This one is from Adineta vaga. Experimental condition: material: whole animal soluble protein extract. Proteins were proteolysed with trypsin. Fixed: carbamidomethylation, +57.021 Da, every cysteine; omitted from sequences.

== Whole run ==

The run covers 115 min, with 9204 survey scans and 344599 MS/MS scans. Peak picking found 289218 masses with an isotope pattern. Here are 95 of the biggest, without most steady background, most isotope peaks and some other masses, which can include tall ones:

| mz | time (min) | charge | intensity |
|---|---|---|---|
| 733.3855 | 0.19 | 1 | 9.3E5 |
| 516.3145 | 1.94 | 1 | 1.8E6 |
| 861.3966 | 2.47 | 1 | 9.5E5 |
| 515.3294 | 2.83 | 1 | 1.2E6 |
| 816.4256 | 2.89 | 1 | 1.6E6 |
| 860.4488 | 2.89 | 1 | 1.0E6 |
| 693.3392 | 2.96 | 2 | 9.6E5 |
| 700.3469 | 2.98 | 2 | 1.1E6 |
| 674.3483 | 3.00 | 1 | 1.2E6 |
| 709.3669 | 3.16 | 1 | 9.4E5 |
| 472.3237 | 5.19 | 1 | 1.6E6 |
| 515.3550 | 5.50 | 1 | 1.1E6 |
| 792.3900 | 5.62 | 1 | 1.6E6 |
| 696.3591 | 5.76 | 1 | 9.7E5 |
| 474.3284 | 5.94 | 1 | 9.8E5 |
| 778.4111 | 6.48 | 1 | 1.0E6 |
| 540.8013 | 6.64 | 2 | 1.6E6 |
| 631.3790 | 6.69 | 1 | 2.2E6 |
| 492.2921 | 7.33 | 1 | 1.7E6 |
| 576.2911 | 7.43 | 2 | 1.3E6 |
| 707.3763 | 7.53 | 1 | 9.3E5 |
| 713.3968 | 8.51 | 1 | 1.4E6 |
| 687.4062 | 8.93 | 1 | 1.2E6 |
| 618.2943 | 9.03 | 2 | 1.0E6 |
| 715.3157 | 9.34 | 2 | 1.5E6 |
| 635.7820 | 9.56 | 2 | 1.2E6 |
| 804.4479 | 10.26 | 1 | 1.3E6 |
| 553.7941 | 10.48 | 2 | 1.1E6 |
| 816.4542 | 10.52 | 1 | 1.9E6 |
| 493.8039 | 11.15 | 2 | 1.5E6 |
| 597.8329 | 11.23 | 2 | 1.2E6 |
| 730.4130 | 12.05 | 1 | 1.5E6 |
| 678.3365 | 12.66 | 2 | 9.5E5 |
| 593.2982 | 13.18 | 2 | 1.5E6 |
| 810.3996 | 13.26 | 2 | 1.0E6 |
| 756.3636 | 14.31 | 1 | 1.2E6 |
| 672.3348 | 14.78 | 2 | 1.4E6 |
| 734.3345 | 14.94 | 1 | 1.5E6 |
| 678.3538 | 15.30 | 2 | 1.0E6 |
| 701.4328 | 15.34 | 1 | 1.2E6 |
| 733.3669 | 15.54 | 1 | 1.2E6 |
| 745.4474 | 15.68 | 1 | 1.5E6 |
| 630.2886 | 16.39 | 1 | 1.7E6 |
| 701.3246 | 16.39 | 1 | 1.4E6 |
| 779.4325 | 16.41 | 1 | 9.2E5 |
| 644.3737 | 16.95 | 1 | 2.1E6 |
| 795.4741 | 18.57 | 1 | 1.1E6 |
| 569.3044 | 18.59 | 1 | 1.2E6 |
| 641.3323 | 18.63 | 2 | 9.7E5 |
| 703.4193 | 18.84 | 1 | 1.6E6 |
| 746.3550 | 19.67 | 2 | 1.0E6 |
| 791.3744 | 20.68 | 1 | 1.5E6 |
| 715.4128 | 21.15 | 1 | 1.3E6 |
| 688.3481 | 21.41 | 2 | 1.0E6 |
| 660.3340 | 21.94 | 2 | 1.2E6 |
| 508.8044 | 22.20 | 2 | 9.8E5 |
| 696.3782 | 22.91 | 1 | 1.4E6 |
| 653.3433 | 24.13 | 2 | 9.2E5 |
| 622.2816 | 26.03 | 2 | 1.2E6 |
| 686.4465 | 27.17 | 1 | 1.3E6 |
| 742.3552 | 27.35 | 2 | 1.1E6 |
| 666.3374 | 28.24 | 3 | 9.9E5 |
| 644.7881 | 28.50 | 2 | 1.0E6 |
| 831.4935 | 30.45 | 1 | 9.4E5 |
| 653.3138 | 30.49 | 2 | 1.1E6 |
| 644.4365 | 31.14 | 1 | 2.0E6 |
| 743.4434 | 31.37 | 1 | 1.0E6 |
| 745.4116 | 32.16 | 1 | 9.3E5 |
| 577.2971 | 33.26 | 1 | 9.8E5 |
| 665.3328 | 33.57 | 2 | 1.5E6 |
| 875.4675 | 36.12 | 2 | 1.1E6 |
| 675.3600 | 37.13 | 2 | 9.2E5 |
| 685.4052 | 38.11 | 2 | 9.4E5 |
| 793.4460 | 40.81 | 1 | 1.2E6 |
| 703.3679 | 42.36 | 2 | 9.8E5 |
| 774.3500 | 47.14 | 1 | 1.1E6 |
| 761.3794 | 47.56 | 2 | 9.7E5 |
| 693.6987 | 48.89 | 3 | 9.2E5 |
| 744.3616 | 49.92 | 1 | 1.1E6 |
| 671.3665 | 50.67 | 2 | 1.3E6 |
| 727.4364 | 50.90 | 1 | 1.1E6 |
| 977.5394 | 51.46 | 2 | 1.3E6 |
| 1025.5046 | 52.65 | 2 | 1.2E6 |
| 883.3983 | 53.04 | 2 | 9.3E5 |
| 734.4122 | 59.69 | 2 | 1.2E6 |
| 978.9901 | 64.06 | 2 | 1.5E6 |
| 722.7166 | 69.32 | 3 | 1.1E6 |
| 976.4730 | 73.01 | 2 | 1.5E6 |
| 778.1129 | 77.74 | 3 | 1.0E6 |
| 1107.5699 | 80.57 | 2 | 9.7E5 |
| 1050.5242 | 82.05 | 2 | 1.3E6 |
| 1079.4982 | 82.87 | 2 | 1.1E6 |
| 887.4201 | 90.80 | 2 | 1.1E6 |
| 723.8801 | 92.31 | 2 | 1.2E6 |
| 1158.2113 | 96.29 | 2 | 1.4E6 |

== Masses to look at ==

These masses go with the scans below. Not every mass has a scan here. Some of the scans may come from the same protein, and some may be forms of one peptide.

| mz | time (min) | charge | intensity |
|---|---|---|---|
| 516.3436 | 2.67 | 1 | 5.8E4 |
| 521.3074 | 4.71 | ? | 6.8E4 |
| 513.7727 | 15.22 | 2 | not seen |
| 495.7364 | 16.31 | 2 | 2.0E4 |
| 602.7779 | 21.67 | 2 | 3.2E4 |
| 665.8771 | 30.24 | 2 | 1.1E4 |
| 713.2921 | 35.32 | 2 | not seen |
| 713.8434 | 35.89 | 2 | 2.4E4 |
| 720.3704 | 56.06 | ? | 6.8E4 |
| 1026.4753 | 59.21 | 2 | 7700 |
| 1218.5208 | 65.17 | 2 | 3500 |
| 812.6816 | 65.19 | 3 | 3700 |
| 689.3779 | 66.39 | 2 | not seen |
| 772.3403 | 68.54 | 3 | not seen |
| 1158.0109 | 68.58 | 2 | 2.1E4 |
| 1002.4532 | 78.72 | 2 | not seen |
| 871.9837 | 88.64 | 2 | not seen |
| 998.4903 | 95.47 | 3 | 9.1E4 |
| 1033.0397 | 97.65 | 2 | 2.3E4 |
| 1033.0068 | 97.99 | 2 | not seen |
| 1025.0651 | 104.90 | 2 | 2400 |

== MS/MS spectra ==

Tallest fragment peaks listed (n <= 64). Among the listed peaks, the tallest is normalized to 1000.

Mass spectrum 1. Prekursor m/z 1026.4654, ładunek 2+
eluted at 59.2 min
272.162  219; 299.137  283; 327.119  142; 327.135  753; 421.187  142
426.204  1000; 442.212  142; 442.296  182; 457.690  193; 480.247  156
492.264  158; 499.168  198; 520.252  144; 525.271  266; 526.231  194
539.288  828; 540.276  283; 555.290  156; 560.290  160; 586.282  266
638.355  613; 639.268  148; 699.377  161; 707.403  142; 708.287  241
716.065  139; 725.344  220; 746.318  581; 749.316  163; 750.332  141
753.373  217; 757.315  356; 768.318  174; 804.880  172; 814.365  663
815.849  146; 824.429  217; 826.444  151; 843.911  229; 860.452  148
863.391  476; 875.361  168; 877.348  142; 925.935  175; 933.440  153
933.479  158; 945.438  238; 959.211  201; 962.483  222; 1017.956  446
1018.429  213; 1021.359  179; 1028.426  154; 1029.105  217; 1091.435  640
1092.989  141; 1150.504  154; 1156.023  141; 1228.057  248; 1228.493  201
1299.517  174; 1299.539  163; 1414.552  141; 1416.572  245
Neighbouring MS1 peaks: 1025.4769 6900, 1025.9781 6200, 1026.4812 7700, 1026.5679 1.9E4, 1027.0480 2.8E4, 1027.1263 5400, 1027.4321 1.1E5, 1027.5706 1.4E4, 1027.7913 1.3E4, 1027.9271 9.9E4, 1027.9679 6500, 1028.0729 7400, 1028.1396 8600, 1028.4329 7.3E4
Peaks accounted for: a2 at 299.137, b2 at 327.135, b3 at 426.204, b4 at 539.288, y4 at 586.282, b5 at 638.355, y5 at 746.318, b6 at 753.373, y12(2+) at 757.315, b7 at 824.429, y14(2+) at 863.391, y6 at 875.361, prec-17(2+) at 1017.956, y8 at 1091.435, y9 at 1228.493, y10 at 1299.539, y11 at 1414.552
Ranked matches:
#1 YYVLVDAHSEECYFEK: almost certain, 99%
Source protein: GOLD domain-containing protein (EDS130_LOCUS3417, A0A813QYR8, Adineta ricciae)

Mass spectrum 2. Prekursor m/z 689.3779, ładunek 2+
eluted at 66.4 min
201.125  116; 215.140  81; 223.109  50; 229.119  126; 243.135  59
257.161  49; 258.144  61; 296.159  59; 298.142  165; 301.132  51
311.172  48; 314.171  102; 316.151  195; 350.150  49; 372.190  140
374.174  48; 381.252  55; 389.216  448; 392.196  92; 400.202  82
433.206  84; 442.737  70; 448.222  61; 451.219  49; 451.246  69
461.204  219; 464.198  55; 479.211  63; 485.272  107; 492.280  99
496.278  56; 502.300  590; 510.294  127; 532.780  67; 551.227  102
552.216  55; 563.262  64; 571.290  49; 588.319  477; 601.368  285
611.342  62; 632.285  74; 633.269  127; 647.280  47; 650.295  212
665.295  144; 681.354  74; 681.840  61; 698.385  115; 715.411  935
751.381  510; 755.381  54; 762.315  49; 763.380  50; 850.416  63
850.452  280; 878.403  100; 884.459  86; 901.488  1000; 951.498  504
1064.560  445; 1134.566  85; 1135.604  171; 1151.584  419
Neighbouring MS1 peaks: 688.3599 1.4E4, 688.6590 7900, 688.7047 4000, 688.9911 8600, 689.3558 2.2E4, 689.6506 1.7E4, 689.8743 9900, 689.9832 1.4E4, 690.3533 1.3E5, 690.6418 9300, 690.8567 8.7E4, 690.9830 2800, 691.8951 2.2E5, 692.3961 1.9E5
Peaks accounted for: a2 at 215.140, b2 at 243.135, b3-18 at 296.159, int. PVN at 311.172, b3 at 314.171, y3 at 392.196, b5-18 at 510.294, y5-17 at 571.290, y5 at 588.319, y6 at 751.381, y7 at 850.452, y8 at 951.498, y10 at 1135.604
Ranked matches:
#1 ELALTVYPVNMK: almost certain, 99%
Source protein: CLIC N-terminal domain-containing protein (EDS130_LOCUS13941, A0A814HKD4, Adineta ricciae)
Likely co-fragmented peptide: DISYWNVINQK (2+), giving b2 at 229.119, b3 at 316.151, y3 at 389.216, b4 at 479.211, y4 at 502.300, y5 at 601.368, b5 at 665.295, y6 at 715.411, b7 at 878.403, y7 at 901.488, y8 at 1064.560, y9 at 1151.584

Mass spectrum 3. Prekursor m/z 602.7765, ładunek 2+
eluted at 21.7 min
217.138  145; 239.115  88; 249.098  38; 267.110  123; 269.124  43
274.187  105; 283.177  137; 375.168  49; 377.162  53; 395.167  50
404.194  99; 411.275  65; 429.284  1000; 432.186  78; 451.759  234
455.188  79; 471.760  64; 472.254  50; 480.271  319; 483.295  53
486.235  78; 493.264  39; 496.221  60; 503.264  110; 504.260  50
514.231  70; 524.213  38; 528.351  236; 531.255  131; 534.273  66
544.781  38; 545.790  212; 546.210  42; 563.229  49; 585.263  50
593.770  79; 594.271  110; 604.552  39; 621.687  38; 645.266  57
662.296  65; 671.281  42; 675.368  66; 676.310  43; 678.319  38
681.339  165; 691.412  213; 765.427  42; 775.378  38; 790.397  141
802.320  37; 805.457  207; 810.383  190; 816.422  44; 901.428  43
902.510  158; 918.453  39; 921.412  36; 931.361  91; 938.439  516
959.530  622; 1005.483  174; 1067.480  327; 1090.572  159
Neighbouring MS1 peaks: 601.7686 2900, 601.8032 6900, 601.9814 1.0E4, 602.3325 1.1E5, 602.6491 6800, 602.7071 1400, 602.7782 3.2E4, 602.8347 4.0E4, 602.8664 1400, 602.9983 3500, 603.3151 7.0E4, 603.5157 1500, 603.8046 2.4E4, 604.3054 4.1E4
Peaks accounted for: a2 at 239.115, b2-18 at 249.098, b2 at 267.110, y2 at 274.187, b3-18 at 377.162, b3 at 395.167, b4 at 524.213, y4 at 534.273, prec-18(2+) at 593.770, prec-18(2+)+i at 594.271, b5 at 671.281, y5 at 681.339, b6 at 802.320, y6 at 810.383, y7-17 at 921.412, b7 at 931.361, y7 at 938.439, y8 at 1067.480
Ranked matches:
#1 HEQEFMEVR: almost certain, 99%
Source protein: GOLD domain-containing protein (EDS130_LOCUS3417, A0A813QYR8, Adineta ricciae)
Likely co-fragmented peptide: IMGPNYVPGKK (2+), giving y4 at 429.284, y5 at 528.351, b6 at 676.310, y6 at 691.412, b7 at 775.378, y7 at 805.457, y8 at 902.510, y9 at 959.530, y10 at 1090.572

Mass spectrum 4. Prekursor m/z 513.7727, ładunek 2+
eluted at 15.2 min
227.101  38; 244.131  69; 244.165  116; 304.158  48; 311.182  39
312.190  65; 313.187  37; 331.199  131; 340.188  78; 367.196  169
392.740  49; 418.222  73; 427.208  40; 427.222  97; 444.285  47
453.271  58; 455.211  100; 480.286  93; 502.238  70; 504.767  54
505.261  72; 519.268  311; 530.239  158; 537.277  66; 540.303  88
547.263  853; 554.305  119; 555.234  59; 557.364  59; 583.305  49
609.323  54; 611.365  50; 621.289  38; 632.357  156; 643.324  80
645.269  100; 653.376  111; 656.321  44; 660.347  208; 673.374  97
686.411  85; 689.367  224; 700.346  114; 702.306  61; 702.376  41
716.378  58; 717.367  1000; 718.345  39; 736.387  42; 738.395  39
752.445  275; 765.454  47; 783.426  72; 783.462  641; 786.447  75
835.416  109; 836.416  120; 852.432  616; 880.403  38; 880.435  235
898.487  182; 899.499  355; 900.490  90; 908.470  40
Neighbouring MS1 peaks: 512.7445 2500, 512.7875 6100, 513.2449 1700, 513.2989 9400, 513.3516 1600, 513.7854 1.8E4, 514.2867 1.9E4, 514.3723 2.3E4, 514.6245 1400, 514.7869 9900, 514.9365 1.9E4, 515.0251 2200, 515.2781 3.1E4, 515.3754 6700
Peaks accounted for: y3 at 367.196, b3 at 418.222, y7-17(2+) at 427.208, y4 at 480.286, prec-18(2+) at 504.767, prec-17(2+) at 505.261, a4 at 519.268, b4-17 at 530.239, b4 at 547.263, y5 at 609.323, a5 at 632.357, b5-17 at 643.324, b5 at 660.347, y7-18 at 852.432, b7 at 880.435
Ranked matches:
#1 RFNEIYGK: about even, 40%
#2 RFNEIGYK: less likely, 10%
#3 something unlisted: about even, 50%
These differ by one swap of neighbours.
Source protein: non-specific serine/threonine protein kinase (EDS130_LOCUS12704, A0A813W4F1, Adineta ricciae), if the peptide is right
Likely co-fragmented peptide: KDPEIISPK (2+), giving b2 at 244.131, y2 at 244.165, y3 at 331.199, y4 at 444.285, y5 at 557.364, b5 at 583.305, y6 at 686.411, b7 at 783.426, y7 at 783.462, y8 at 898.487

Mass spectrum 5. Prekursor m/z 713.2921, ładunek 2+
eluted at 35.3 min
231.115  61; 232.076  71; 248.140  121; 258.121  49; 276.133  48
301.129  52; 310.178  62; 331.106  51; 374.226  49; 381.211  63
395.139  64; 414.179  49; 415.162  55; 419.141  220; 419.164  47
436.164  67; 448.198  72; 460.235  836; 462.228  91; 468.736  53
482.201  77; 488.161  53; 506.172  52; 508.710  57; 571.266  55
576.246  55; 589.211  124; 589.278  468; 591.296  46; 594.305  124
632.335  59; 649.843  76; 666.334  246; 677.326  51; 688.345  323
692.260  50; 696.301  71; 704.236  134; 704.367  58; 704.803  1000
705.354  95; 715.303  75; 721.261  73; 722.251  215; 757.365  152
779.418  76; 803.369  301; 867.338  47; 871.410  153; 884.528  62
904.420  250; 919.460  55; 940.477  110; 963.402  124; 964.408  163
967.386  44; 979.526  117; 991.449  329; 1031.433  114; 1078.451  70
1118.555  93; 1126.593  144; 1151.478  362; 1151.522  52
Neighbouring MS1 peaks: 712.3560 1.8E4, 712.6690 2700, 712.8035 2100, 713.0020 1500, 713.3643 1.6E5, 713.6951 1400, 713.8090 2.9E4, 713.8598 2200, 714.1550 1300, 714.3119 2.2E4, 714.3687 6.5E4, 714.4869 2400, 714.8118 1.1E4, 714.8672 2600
Peaks accounted for: b2 at 232.076, b3 at 395.139, y5 at 594.305, y6 at 757.365, y7 at 871.410, y8 at 1031.433
Ranked matches:
#1 CAYCNYFNSAR: highly likely, 85%
#2 something unlisted: less likely, 15%
Source protein: Endoplasmic reticulum junction formation protein lunapark (IZO911_LOCUS17033, A0A814FSV1, Adineta steineri)

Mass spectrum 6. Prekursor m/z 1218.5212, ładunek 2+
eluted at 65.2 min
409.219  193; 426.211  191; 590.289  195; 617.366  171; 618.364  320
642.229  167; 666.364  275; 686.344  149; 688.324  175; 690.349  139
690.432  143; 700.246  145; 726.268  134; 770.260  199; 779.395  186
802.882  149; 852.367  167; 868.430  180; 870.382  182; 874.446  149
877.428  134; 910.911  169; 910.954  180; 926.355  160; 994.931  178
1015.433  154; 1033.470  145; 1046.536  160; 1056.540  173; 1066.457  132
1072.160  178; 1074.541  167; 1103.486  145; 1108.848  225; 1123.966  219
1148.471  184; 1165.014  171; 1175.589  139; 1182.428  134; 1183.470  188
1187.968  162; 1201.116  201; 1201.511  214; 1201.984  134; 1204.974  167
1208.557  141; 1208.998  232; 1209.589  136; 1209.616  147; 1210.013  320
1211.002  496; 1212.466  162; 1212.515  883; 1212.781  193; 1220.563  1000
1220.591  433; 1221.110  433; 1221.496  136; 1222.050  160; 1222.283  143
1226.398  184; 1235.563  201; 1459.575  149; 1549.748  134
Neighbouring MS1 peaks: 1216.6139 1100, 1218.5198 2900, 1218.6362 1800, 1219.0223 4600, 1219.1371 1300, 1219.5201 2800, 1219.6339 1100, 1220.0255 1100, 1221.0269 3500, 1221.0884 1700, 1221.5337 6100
Peaks accounted for: y3 at 409.219, b6 at 700.246, b11-18 at 1183.470, prec-17(2+) at 1210.013, y9 at 1235.563, b13 at 1459.575
Ranked matches:
#1 SCNSHNGMALEEEYEYLSFR: about even, 60%
#2 something unlisted: about even, 40%
Source protein: Endoplasmic reticulum junction formation protein lunapark (IZO911_LOCUS17033, A0A814FSV1, Adineta steineri), if the peptide is right

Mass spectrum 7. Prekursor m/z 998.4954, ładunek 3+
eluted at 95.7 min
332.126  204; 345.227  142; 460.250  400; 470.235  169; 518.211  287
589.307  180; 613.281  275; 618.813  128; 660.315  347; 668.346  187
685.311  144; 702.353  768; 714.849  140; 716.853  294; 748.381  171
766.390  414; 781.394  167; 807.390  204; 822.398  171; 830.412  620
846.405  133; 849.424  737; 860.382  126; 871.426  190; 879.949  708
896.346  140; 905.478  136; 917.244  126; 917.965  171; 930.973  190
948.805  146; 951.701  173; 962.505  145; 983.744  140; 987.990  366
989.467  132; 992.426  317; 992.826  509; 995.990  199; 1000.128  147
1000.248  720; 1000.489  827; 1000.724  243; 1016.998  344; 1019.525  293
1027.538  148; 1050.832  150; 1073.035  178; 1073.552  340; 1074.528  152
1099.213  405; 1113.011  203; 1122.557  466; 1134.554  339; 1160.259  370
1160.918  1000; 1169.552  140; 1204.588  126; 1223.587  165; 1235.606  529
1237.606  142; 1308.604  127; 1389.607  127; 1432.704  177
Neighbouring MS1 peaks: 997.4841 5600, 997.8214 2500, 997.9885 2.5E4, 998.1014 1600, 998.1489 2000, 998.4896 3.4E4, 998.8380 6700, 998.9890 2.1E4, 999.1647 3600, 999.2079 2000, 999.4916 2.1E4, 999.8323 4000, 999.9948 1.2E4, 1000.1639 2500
Peaks accounted for: none
Ranked matches: unknown

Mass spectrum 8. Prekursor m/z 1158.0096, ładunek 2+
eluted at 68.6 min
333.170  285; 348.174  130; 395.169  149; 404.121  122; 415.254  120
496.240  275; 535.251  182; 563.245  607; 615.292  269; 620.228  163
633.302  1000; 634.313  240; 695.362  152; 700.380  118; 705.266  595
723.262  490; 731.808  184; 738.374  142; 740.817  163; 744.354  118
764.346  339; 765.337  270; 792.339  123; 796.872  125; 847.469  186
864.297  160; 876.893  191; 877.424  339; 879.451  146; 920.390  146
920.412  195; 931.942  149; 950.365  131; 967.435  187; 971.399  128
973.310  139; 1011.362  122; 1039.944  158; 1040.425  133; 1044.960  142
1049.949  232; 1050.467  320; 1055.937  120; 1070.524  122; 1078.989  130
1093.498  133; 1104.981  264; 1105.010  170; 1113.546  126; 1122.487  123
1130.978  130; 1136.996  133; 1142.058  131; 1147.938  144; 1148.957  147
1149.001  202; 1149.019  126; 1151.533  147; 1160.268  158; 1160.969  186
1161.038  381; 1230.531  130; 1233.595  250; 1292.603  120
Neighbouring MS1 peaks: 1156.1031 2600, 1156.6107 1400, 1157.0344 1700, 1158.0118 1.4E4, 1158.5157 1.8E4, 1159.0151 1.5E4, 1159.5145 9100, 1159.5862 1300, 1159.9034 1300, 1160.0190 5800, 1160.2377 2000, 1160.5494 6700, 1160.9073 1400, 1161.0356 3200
Peaks accounted for: y3 at 333.170, y4 at 496.240, a5 at 535.251, b5 at 563.245, y5-18 at 615.292, y5 at 633.302, b6-18 at 705.266, b6 at 723.262, y6 at 764.346, y13(2+) at 796.872, y14(2+) at 876.893, y7 at 877.424, y15(2+) at 920.412, b8-17 at 950.365, y17-18(2+) at 1039.944, y17-17(2+) at 1040.425, y18(2+) at 1122.487, prec-18(2+) at 1149.001, y10 at 1233.595
Ranked matches:
#1 AFQESCPFDQDILMHYEGK: almost certain, 99%
Source protein: a variant or close relative of CLIC N-terminal domain-containing protein (EDS130_LOCUS13941, A0A814HKD4, Adineta ricciae)

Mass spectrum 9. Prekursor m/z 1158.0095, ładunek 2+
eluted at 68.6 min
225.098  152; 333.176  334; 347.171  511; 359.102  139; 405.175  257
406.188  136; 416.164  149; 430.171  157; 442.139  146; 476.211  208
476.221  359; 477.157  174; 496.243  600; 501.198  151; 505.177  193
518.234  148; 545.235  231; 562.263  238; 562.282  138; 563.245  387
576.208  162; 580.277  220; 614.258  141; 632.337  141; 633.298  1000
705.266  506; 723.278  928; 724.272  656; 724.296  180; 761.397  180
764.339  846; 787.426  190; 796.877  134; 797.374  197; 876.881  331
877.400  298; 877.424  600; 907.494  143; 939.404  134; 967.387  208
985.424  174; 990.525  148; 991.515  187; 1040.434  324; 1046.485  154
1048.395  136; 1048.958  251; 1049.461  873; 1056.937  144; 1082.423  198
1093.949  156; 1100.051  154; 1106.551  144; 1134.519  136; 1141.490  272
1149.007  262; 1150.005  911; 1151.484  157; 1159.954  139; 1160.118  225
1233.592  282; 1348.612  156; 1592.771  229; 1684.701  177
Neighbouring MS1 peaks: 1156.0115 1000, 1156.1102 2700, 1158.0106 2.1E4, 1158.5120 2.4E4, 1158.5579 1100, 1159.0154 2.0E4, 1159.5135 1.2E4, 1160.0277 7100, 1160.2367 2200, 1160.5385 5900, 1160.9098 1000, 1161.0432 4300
Same precursor as scan 8 and at about the same time. Recurring here: scan 8's y3, y4, y5, y6, y7, y10, y13(2+) and y14(2+).
Peaks accounted for: y3 at 333.176, b3 at 347.171, int. FQE at 405.175, int. HYE at 430.171, b4 at 476.211, y4 at 496.243, b5-18 at 545.235, b5 at 563.245, y5 at 633.298, b6-18 at 705.266, b6 at 723.278, y6 at 764.339, y13(2+) at 796.877, y13(2+)+i at 797.374, y14(2+) at 876.881, y7 at 877.424, a8 at 939.404, b8 at 967.387, y8 at 990.525, y17-17(2+) at 1040.434, y17(2+) at 1048.958, b9 at 1082.423, prec-18(2+) at 1149.007, y10 at 1233.592, y11 at 1348.612
Ranked matches:
#1 AFQESCPFDQDILMHYEGK: almost certain, 99%
Source protein: a variant or close relative of CLIC N-terminal domain-containing protein (EDS130_LOCUS13941, A0A814HKD4, Adineta ricciae)

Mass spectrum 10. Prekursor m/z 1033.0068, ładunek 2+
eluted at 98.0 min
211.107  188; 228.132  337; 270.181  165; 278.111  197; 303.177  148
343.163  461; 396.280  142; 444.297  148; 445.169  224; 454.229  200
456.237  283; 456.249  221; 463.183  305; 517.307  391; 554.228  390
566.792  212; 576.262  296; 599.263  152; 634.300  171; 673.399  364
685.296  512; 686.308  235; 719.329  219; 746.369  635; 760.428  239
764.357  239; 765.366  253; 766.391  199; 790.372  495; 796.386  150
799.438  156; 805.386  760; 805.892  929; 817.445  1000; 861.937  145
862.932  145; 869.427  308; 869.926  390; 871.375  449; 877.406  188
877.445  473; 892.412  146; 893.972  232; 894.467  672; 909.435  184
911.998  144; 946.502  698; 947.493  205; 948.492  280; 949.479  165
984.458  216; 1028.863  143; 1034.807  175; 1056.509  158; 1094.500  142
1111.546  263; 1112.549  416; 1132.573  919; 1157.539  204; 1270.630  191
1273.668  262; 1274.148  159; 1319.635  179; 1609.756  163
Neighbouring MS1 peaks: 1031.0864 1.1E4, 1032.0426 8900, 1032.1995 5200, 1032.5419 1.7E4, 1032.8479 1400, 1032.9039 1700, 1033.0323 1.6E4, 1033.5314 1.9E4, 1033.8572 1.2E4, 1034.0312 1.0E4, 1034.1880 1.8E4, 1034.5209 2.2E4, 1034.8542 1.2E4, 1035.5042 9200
Peaks accounted for: b2-17 at 211.107, b2 at 228.132, b3 at 343.163, b4 at 456.249, y5 at 685.296, b7 at 796.386, y13(2+) at 805.386, y13(2+)+i at 805.892, y14(2+) at 861.937, y6 at 871.375, y7 at 984.458, y13 at 1609.756
Ranked matches:
#1 NLDIPNELTALWAYM(ox)ER: highly likely, 90%
Source protein: CLIC N-terminal domain-containing protein (EDS130_LOCUS13941, A0A814HKD4, Adineta ricciae)

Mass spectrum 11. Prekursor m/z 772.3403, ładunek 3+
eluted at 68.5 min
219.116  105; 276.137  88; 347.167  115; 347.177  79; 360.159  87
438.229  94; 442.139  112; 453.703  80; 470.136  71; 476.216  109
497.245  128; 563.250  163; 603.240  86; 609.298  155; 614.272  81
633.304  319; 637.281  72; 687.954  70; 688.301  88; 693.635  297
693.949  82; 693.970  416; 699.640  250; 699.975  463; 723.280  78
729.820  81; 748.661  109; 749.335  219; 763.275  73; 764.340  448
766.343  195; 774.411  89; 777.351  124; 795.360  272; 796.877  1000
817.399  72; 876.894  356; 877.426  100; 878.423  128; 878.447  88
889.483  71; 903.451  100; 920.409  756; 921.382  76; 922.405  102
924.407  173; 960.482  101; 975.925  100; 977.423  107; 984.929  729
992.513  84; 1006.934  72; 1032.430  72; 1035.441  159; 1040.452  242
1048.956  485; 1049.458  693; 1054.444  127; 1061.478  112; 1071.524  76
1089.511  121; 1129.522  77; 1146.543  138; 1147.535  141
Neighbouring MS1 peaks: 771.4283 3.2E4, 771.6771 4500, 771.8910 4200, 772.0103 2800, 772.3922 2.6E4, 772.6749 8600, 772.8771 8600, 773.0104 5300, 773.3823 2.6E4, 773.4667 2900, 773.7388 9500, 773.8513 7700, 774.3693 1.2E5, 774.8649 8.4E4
Same neutral mass as scan 9, in a different charge state and at about the same time. Recurring here: that scan's b5, b6, y5, y6, y7, y13(2+), y14(2+) and y17(2+).
Peaks accounted for: b2 at 219.116, int. FQ at 276.137, b3 at 347.167, int. PFD at 360.159, b4 at 476.216, b5 at 563.250, int. PFDQD at 603.240, y5 at 633.304, y17(3+) at 699.640, y17(3+)+i at 699.975, b6 at 723.280, y18(3+) at 748.661, y6 at 764.340, prec-18(3+) at 766.343, y13(2+) at 796.877, y14(2+) at 876.894, y7 at 877.426, y15(2+) at 920.409, y16-18(2+) at 975.925, y16(2+) at 984.929, y17-17(2+) at 1040.452, y17(2+) at 1048.956, y17(2+)+i at 1049.458
Ranked matches:
#1 AFQESCPFDQDILMHYEGK: highly likely, 90%
Source protein: a variant or close relative of CLIC N-terminal domain-containing protein (EDS130_LOCUS13941, A0A814HKD4, Adineta ricciae)

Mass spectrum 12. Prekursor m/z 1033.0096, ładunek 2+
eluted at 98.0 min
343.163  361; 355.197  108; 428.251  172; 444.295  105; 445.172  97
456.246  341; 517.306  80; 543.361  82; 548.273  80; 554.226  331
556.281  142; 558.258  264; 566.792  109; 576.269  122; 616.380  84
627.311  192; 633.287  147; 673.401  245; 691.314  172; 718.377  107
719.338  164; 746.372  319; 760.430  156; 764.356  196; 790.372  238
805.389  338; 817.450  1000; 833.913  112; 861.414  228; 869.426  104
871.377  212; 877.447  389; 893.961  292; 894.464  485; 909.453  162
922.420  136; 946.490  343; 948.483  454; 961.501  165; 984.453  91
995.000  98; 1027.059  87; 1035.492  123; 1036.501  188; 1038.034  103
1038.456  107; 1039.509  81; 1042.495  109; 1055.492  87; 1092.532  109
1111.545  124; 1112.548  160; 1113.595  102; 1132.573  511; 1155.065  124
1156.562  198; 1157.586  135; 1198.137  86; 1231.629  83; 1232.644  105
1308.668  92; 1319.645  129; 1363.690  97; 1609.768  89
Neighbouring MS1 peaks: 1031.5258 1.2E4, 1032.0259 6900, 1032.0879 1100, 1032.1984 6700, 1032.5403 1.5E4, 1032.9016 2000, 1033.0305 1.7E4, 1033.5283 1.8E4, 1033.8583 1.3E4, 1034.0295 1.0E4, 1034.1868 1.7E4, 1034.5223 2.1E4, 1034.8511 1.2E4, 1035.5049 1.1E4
Peaks accounted for: y4 at 444.295, b4-18 at 445.172, y5 at 543.361, a5 at 548.273, b5-18 at 558.258, b5 at 576.269, b6 at 633.287, a7 at 718.377, b7 at 746.372, y16(2+) at 893.961, y16(2+)+i at 894.464, y10 at 1156.562, y11 at 1319.645
Ranked matches:
#1 YDPSIGIYGMDFYVVLGR: highly likely, 85%
#2 something unlisted: less likely, 15%
Source protein: Ribosomal protein L11 (B3G4T3, Adineta vaga)

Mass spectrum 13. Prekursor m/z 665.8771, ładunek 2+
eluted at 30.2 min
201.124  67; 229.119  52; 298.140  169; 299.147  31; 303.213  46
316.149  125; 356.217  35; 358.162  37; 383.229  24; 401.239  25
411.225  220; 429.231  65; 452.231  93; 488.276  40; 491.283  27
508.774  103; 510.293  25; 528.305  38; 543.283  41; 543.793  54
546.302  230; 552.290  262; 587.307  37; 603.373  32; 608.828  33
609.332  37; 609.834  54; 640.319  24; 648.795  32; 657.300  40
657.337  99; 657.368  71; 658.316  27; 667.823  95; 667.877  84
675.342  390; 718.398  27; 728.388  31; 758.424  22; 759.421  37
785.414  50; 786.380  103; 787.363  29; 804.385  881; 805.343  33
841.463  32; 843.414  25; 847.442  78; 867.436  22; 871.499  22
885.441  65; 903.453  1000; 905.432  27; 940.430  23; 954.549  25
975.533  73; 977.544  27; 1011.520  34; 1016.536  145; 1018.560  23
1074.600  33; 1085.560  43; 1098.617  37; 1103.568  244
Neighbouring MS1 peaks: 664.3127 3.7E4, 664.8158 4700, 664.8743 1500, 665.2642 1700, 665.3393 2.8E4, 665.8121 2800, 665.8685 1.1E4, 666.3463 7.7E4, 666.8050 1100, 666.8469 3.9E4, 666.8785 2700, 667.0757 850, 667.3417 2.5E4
Peaks accounted for: b3 at 356.217, y8(2+) at 488.276, y9-18(2+) at 543.793, y5 at 603.373, y10(2+) at 609.332, y10(2+)+i at 609.834, prec-17(2+) at 657.368, y6 at 718.398, b6 at 728.388, b7 at 841.463, y7 at 847.442, b8 at 954.549, y8 at 975.533
Ranked matches:
#1 IIEKEDIIETK: highly likely, 90%
Source protein: Uncharacterized protein (KXQ929_LOCUS16153, A0A819AGX4, Adineta steineri)

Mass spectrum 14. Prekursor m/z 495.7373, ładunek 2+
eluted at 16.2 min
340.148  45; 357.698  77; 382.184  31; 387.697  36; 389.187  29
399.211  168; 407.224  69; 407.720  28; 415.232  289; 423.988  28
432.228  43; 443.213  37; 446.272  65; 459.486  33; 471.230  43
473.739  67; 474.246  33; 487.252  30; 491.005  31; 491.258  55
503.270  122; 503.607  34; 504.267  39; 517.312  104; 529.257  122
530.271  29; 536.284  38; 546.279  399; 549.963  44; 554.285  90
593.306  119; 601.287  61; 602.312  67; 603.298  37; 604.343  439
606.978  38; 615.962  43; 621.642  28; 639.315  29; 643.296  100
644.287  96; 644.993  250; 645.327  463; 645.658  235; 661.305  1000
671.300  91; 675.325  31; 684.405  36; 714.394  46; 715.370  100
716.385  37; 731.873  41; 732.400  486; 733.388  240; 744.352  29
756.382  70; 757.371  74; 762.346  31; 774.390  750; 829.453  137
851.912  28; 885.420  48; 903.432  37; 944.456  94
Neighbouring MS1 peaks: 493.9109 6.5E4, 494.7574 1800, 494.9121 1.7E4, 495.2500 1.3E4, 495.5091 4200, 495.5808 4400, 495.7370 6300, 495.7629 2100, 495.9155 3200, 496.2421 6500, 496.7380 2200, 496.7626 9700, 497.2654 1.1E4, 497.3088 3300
Peaks accounted for: y3-17 at 382.184, y6(2+) at 387.697, y3 at 399.211, y7-18(2+) at 443.213, y4-17 at 529.257, y4 at 546.279, y5-18 at 643.296, y5 at 661.305, y6-18 at 756.382, y6 at 774.390, y7-18 at 885.420, y7 at 903.432
Ranked matches:
#1 SEIDFSHR: highly likely, 90%
Source protein: CLIC N-terminal domain-containing protein (EDS130_LOCUS13941, A0A814HKD4, Adineta ricciae)

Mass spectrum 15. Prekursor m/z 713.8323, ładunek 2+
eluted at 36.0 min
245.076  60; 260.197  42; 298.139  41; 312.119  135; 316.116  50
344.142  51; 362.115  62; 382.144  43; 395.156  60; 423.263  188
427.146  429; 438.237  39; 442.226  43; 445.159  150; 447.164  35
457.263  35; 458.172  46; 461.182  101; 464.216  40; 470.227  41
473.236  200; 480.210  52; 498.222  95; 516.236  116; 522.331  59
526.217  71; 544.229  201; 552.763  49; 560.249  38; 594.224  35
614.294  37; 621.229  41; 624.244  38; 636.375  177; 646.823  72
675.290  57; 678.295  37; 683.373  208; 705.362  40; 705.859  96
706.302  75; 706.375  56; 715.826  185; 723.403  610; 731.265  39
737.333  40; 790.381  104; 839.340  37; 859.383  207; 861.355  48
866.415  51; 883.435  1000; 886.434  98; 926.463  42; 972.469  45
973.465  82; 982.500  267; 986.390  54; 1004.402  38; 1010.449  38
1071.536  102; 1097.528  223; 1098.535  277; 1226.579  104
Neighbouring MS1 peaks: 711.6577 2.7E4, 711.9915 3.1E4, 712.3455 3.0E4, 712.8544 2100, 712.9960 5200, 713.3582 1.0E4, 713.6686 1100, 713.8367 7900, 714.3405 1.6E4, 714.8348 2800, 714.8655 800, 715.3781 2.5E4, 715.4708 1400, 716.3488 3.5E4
Peaks accounted for: int. ED at 245.076, y2 at 260.197, b3-18 at 312.119, int. AED at 316.116, int. CSN at 362.115, y3 at 423.263, b4-18 at 427.146, y7(2+) at 442.226, b4 at 445.159, int. VCSN at 461.182, int. SNVY at 464.216, a5 at 516.236, y4 at 522.331, b5-18 at 526.217, b5 at 544.229, y5 at 636.375, y6-17 at 706.375, y6 at 723.403, y7-17 at 866.415, y7 at 883.435, y8 at 982.500, b9-18 at 986.390, b9 at 1004.402, y9 at 1097.528, y9+i at 1098.535, y10 at 1226.579
Ranked matches:
#1 EAEDVCSNVYIK: almost certain, 99%
Source protein: CLIC N-terminal domain-containing protein (EDS130_LOCUS13941, A0A814HKD4, Adineta ricciae)

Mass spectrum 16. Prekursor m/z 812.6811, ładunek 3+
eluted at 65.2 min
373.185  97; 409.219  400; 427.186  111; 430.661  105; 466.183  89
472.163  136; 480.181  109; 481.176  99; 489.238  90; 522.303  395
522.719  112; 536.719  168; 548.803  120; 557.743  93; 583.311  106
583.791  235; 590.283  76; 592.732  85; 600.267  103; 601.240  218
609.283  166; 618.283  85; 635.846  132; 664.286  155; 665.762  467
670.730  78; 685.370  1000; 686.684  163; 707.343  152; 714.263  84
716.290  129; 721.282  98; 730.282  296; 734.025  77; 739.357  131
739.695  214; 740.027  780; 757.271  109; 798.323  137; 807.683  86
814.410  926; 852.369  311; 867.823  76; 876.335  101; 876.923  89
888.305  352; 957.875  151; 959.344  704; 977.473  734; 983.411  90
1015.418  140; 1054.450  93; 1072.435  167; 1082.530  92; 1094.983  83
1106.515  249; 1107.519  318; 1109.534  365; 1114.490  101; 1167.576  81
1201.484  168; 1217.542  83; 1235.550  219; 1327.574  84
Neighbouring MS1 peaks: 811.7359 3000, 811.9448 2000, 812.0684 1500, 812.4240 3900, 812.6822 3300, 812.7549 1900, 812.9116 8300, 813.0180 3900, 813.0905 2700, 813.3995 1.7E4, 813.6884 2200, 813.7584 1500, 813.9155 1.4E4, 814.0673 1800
Peaks accounted for: y3 at 409.219, b9(2+) at 480.181, y7(2+) at 489.238, y4 at 522.303, b10(2+) at 536.719, b11-17(2+) at 592.732, b11(2+) at 601.240, y9-18(2+) at 609.283, y9(2+) at 618.283, b12(2+) at 665.762, y5 at 685.370, b13-18(2+) at 721.282, b13(2+) at 730.282, b7 at 757.271, y6 at 814.410, b15-17(2+) at 867.823, b15(2+) at 876.335, b8 at 888.305, b16(2+) at 957.875, b9 at 959.344, y7 at 977.473, b10 at 1072.435, y18(2+) at 1094.983, y8 at 1106.515, y8+i at 1107.519, b11 at 1201.484, y9-18 at 1217.542, y9 at 1235.550
Ranked matches:
#1 SCNSHNGMALEEEYEYLSFR: almost certain, 99%
Source protein: Endoplasmic reticulum junction formation protein lunapark (IZO911_LOCUS17033, A0A814FSV1, Adineta steineri)

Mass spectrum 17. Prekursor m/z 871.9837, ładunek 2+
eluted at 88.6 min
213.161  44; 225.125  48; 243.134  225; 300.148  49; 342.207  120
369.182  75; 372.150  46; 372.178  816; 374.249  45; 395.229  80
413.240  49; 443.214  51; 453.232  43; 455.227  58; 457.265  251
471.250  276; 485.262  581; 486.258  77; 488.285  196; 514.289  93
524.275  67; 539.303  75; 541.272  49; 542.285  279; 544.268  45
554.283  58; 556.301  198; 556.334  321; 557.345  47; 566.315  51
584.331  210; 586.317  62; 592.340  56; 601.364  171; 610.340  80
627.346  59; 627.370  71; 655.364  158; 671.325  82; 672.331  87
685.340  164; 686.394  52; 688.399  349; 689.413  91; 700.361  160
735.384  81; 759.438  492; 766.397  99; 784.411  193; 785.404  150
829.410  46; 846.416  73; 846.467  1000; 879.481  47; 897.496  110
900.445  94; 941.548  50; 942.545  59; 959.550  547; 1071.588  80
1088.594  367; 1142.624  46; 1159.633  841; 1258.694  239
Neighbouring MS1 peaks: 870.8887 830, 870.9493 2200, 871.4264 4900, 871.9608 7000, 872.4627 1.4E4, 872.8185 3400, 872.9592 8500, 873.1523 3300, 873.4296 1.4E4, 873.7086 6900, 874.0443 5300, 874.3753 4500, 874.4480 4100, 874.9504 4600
Peaks accounted for: int. LV at 213.161, b2-18 at 225.125, b2 at 243.134, b3 at 372.178, int. ELVA at 413.240, a4 at 457.265, y4-17 at 471.250, b4 at 485.262, y4 at 488.285, a5 at 556.334, b5-18 at 566.315, b5 at 584.331, y5 at 601.364, a6 at 627.370, b6 at 655.364, y13(2+) at 686.394, y6 at 688.399, y7 at 759.438, b7-18 at 766.397, b7 at 784.411, y8 at 846.467, b8-18 at 879.481, b8 at 897.496, y9-18 at 941.548, y9-18+i at 942.545, y9 at 959.550, y10 at 1088.594, y11 at 1159.633, y12 at 1258.694
Ranked matches:
#1 LEELVAELSASLNNIK: almost certain, 99%
Source protein: GOLD domain-containing protein (EDS130_LOCUS3417, A0A813QYR8, Adineta ricciae)

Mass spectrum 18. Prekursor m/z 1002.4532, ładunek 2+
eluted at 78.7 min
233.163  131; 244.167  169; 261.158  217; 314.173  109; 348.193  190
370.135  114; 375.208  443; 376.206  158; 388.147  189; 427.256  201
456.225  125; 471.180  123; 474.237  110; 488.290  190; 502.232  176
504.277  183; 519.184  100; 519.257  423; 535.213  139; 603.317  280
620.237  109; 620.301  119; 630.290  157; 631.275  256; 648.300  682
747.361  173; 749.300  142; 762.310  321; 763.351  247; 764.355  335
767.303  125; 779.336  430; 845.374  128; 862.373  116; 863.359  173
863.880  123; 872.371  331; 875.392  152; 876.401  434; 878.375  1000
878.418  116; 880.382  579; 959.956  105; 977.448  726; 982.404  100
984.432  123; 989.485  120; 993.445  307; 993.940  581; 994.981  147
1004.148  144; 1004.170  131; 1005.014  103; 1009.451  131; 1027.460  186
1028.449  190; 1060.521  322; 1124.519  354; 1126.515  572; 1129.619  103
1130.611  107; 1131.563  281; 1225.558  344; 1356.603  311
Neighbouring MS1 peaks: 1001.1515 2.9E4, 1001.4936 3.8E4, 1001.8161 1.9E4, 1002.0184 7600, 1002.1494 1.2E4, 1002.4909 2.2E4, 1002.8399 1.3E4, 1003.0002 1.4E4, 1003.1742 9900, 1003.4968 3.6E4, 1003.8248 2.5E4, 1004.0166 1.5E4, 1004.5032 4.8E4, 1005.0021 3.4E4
Peaks accounted for: a2 at 233.163, y2 at 244.167, b2 at 261.158, b3 at 348.193, y3 at 375.208, int. SGNE at 388.147, y4 at 488.290, b5-17 at 502.232, b5 at 519.257, y5 at 603.317, a6 at 620.301, b6-18 at 630.290, b6-17 at 631.275, b6 at 648.300, b7-17 at 762.310, y6 at 763.351, b7 at 779.336, b8-18 at 862.373, b8-17 at 863.359, y15(2+) at 872.371, y7 at 878.375, b8 at 880.382, y8 at 977.448, prec-18(2+) at 993.445, prec-17(2+) at 993.940, b9-18 at 1009.451, b9 at 1027.460, y9 at 1124.519, b10 at 1126.515, y10 at 1225.558, y11 at 1356.603
Ranked matches:
#1 FLSGNEMTFVDCDIMPK: almost certain, 99%
Source protein: CLIC N-terminal domain-containing protein (EDS130_LOCUS13941, A0A814HKD4, Adineta ricciae)

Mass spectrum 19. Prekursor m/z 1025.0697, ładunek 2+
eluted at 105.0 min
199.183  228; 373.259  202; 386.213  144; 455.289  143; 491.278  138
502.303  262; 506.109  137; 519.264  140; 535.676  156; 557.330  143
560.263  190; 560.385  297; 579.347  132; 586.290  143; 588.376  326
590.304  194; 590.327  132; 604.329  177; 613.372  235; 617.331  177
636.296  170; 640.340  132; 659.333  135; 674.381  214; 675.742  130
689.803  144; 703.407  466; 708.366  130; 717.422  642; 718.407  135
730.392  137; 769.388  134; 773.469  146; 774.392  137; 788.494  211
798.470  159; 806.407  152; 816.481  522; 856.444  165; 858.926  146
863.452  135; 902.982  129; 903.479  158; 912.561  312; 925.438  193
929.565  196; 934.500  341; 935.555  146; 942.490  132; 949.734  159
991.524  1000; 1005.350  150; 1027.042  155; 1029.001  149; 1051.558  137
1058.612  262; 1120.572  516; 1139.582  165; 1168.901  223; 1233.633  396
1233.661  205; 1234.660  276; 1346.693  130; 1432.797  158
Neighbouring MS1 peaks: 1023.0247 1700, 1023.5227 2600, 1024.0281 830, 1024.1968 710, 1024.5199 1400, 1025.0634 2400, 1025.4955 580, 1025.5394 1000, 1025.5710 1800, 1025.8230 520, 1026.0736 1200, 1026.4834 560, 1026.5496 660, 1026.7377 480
Peaks accounted for: a2 at 199.183, y4 at 502.303, a5 at 560.385, b5 at 588.376, y5 at 617.331, b6 at 717.422, a7 at 788.494, b7-18 at 798.470, b7 at 816.481, y16-18(2+) at 902.982, y16-17(2+) at 903.479, b8 at 929.565, y8 at 934.500, y9 at 991.524, b9 at 1058.612, y10 at 1120.572, y11 at 1233.661, y11+i at 1234.660, b13 at 1432.797
Ranked matches:
#1 LLLTFEVIEGGFLDIDVR: highly likely, 90%
Source protein: GOLD domain-containing protein (EDS130_LOCUS3417, A0A813QYR8, Adineta ricciae)

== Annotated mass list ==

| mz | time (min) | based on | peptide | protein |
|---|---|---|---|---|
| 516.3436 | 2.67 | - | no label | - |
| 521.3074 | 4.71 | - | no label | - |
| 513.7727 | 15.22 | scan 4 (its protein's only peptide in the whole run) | RFNEIYGK (only a guess) | non-specific serine/threonine protein kinase (A0A813W4F1), if the peptide is right (rests on one peptide) |
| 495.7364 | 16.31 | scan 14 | SEIDFSHR | CLIC N-terminal domain-containing protein (A0A814HKD4) |
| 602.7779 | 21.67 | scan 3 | HEQEFMEVR | GOLD domain-containing protein (A0A813QYR8) |
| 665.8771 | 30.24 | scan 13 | IIEKEDIIETK | Uncharacterized protein (A0A819AGX4) |
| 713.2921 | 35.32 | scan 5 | CAYCNYFNSAR | Endoplasmic reticulum junction formation protein lunapark (A0A814FSV1) |
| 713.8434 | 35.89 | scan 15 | EAEDVCSNVYIK | CLIC N-terminal domain-containing protein (A0A814HKD4) |
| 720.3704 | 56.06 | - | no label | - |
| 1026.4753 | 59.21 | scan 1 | YYVLVDAHSEECYFEK | GOLD domain-containing protein (A0A813QYR8) |
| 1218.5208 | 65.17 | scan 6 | SCNSHNGMALEEEYEYLSFR (uncertain) | Endoplasmic reticulum junction formation protein lunapark (A0A814FSV1), if the peptide is right |
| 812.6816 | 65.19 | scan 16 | SCNSHNGMALEEEYEYLSFR | Endoplasmic reticulum junction formation protein lunapark (A0A814FSV1) |
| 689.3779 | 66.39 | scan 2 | ELALTVYPVNMK | CLIC N-terminal domain-containing protein (A0A814HKD4) |
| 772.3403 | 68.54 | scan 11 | AFQESCPFDQDILMHYEGK | a variant or close relative of CLIC N-terminal domain-containing protein (A0A814HKD4) |
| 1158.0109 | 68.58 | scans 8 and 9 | AFQESCPFDQDILMHYEGK | a variant or close relative of CLIC N-terminal domain-containing protein (A0A814HKD4) |
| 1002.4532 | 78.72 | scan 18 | FLSGNEMTFVDCDIMPK | CLIC N-terminal domain-containing protein (A0A814HKD4) |
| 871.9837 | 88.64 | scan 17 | LEELVAELSASLNNIK | GOLD domain-containing protein (A0A813QYR8) |
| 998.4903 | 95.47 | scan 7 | no label | - |
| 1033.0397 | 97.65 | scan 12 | YDPSIGIYGMDFYVVLGR | Ribosomal protein L11 (B3G4T3) |
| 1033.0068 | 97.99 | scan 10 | NLDIPNELTALWAYM(ox)ER | CLIC N-terminal domain-containing protein (A0A814HKD4) |
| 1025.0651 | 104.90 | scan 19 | LLLTFEVIEGGFLDIDVR | GOLD domain-containing protein (A0A813QYR8) |

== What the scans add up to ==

- Scans 1, 3, 17 and 19: 4 peptides of GOLD domain-containing protein (EDS130_LOCUS3417, A0A813QYR8, Adineta ricciae). These scans cover residues 23-38, 45-62 and 138-162 of its 209 residues.
- Scans 2, 8, 9, 10, 11, 14, 15 and 18: 6 peptides of CLIC N-terminal domain-containing protein (EDS130_LOCUS13941, A0A814HKD4, Adineta ricciae) or of its close relatives.
- Scans 5 and 16: 2 peptides of Endoplasmic reticulum junction formation protein lunapark (IZO911_LOCUS17033, A0A814FSV1, Adineta steineri). These scans cover residues 267-297 of its 403 residues. Scan 6 may belong here too.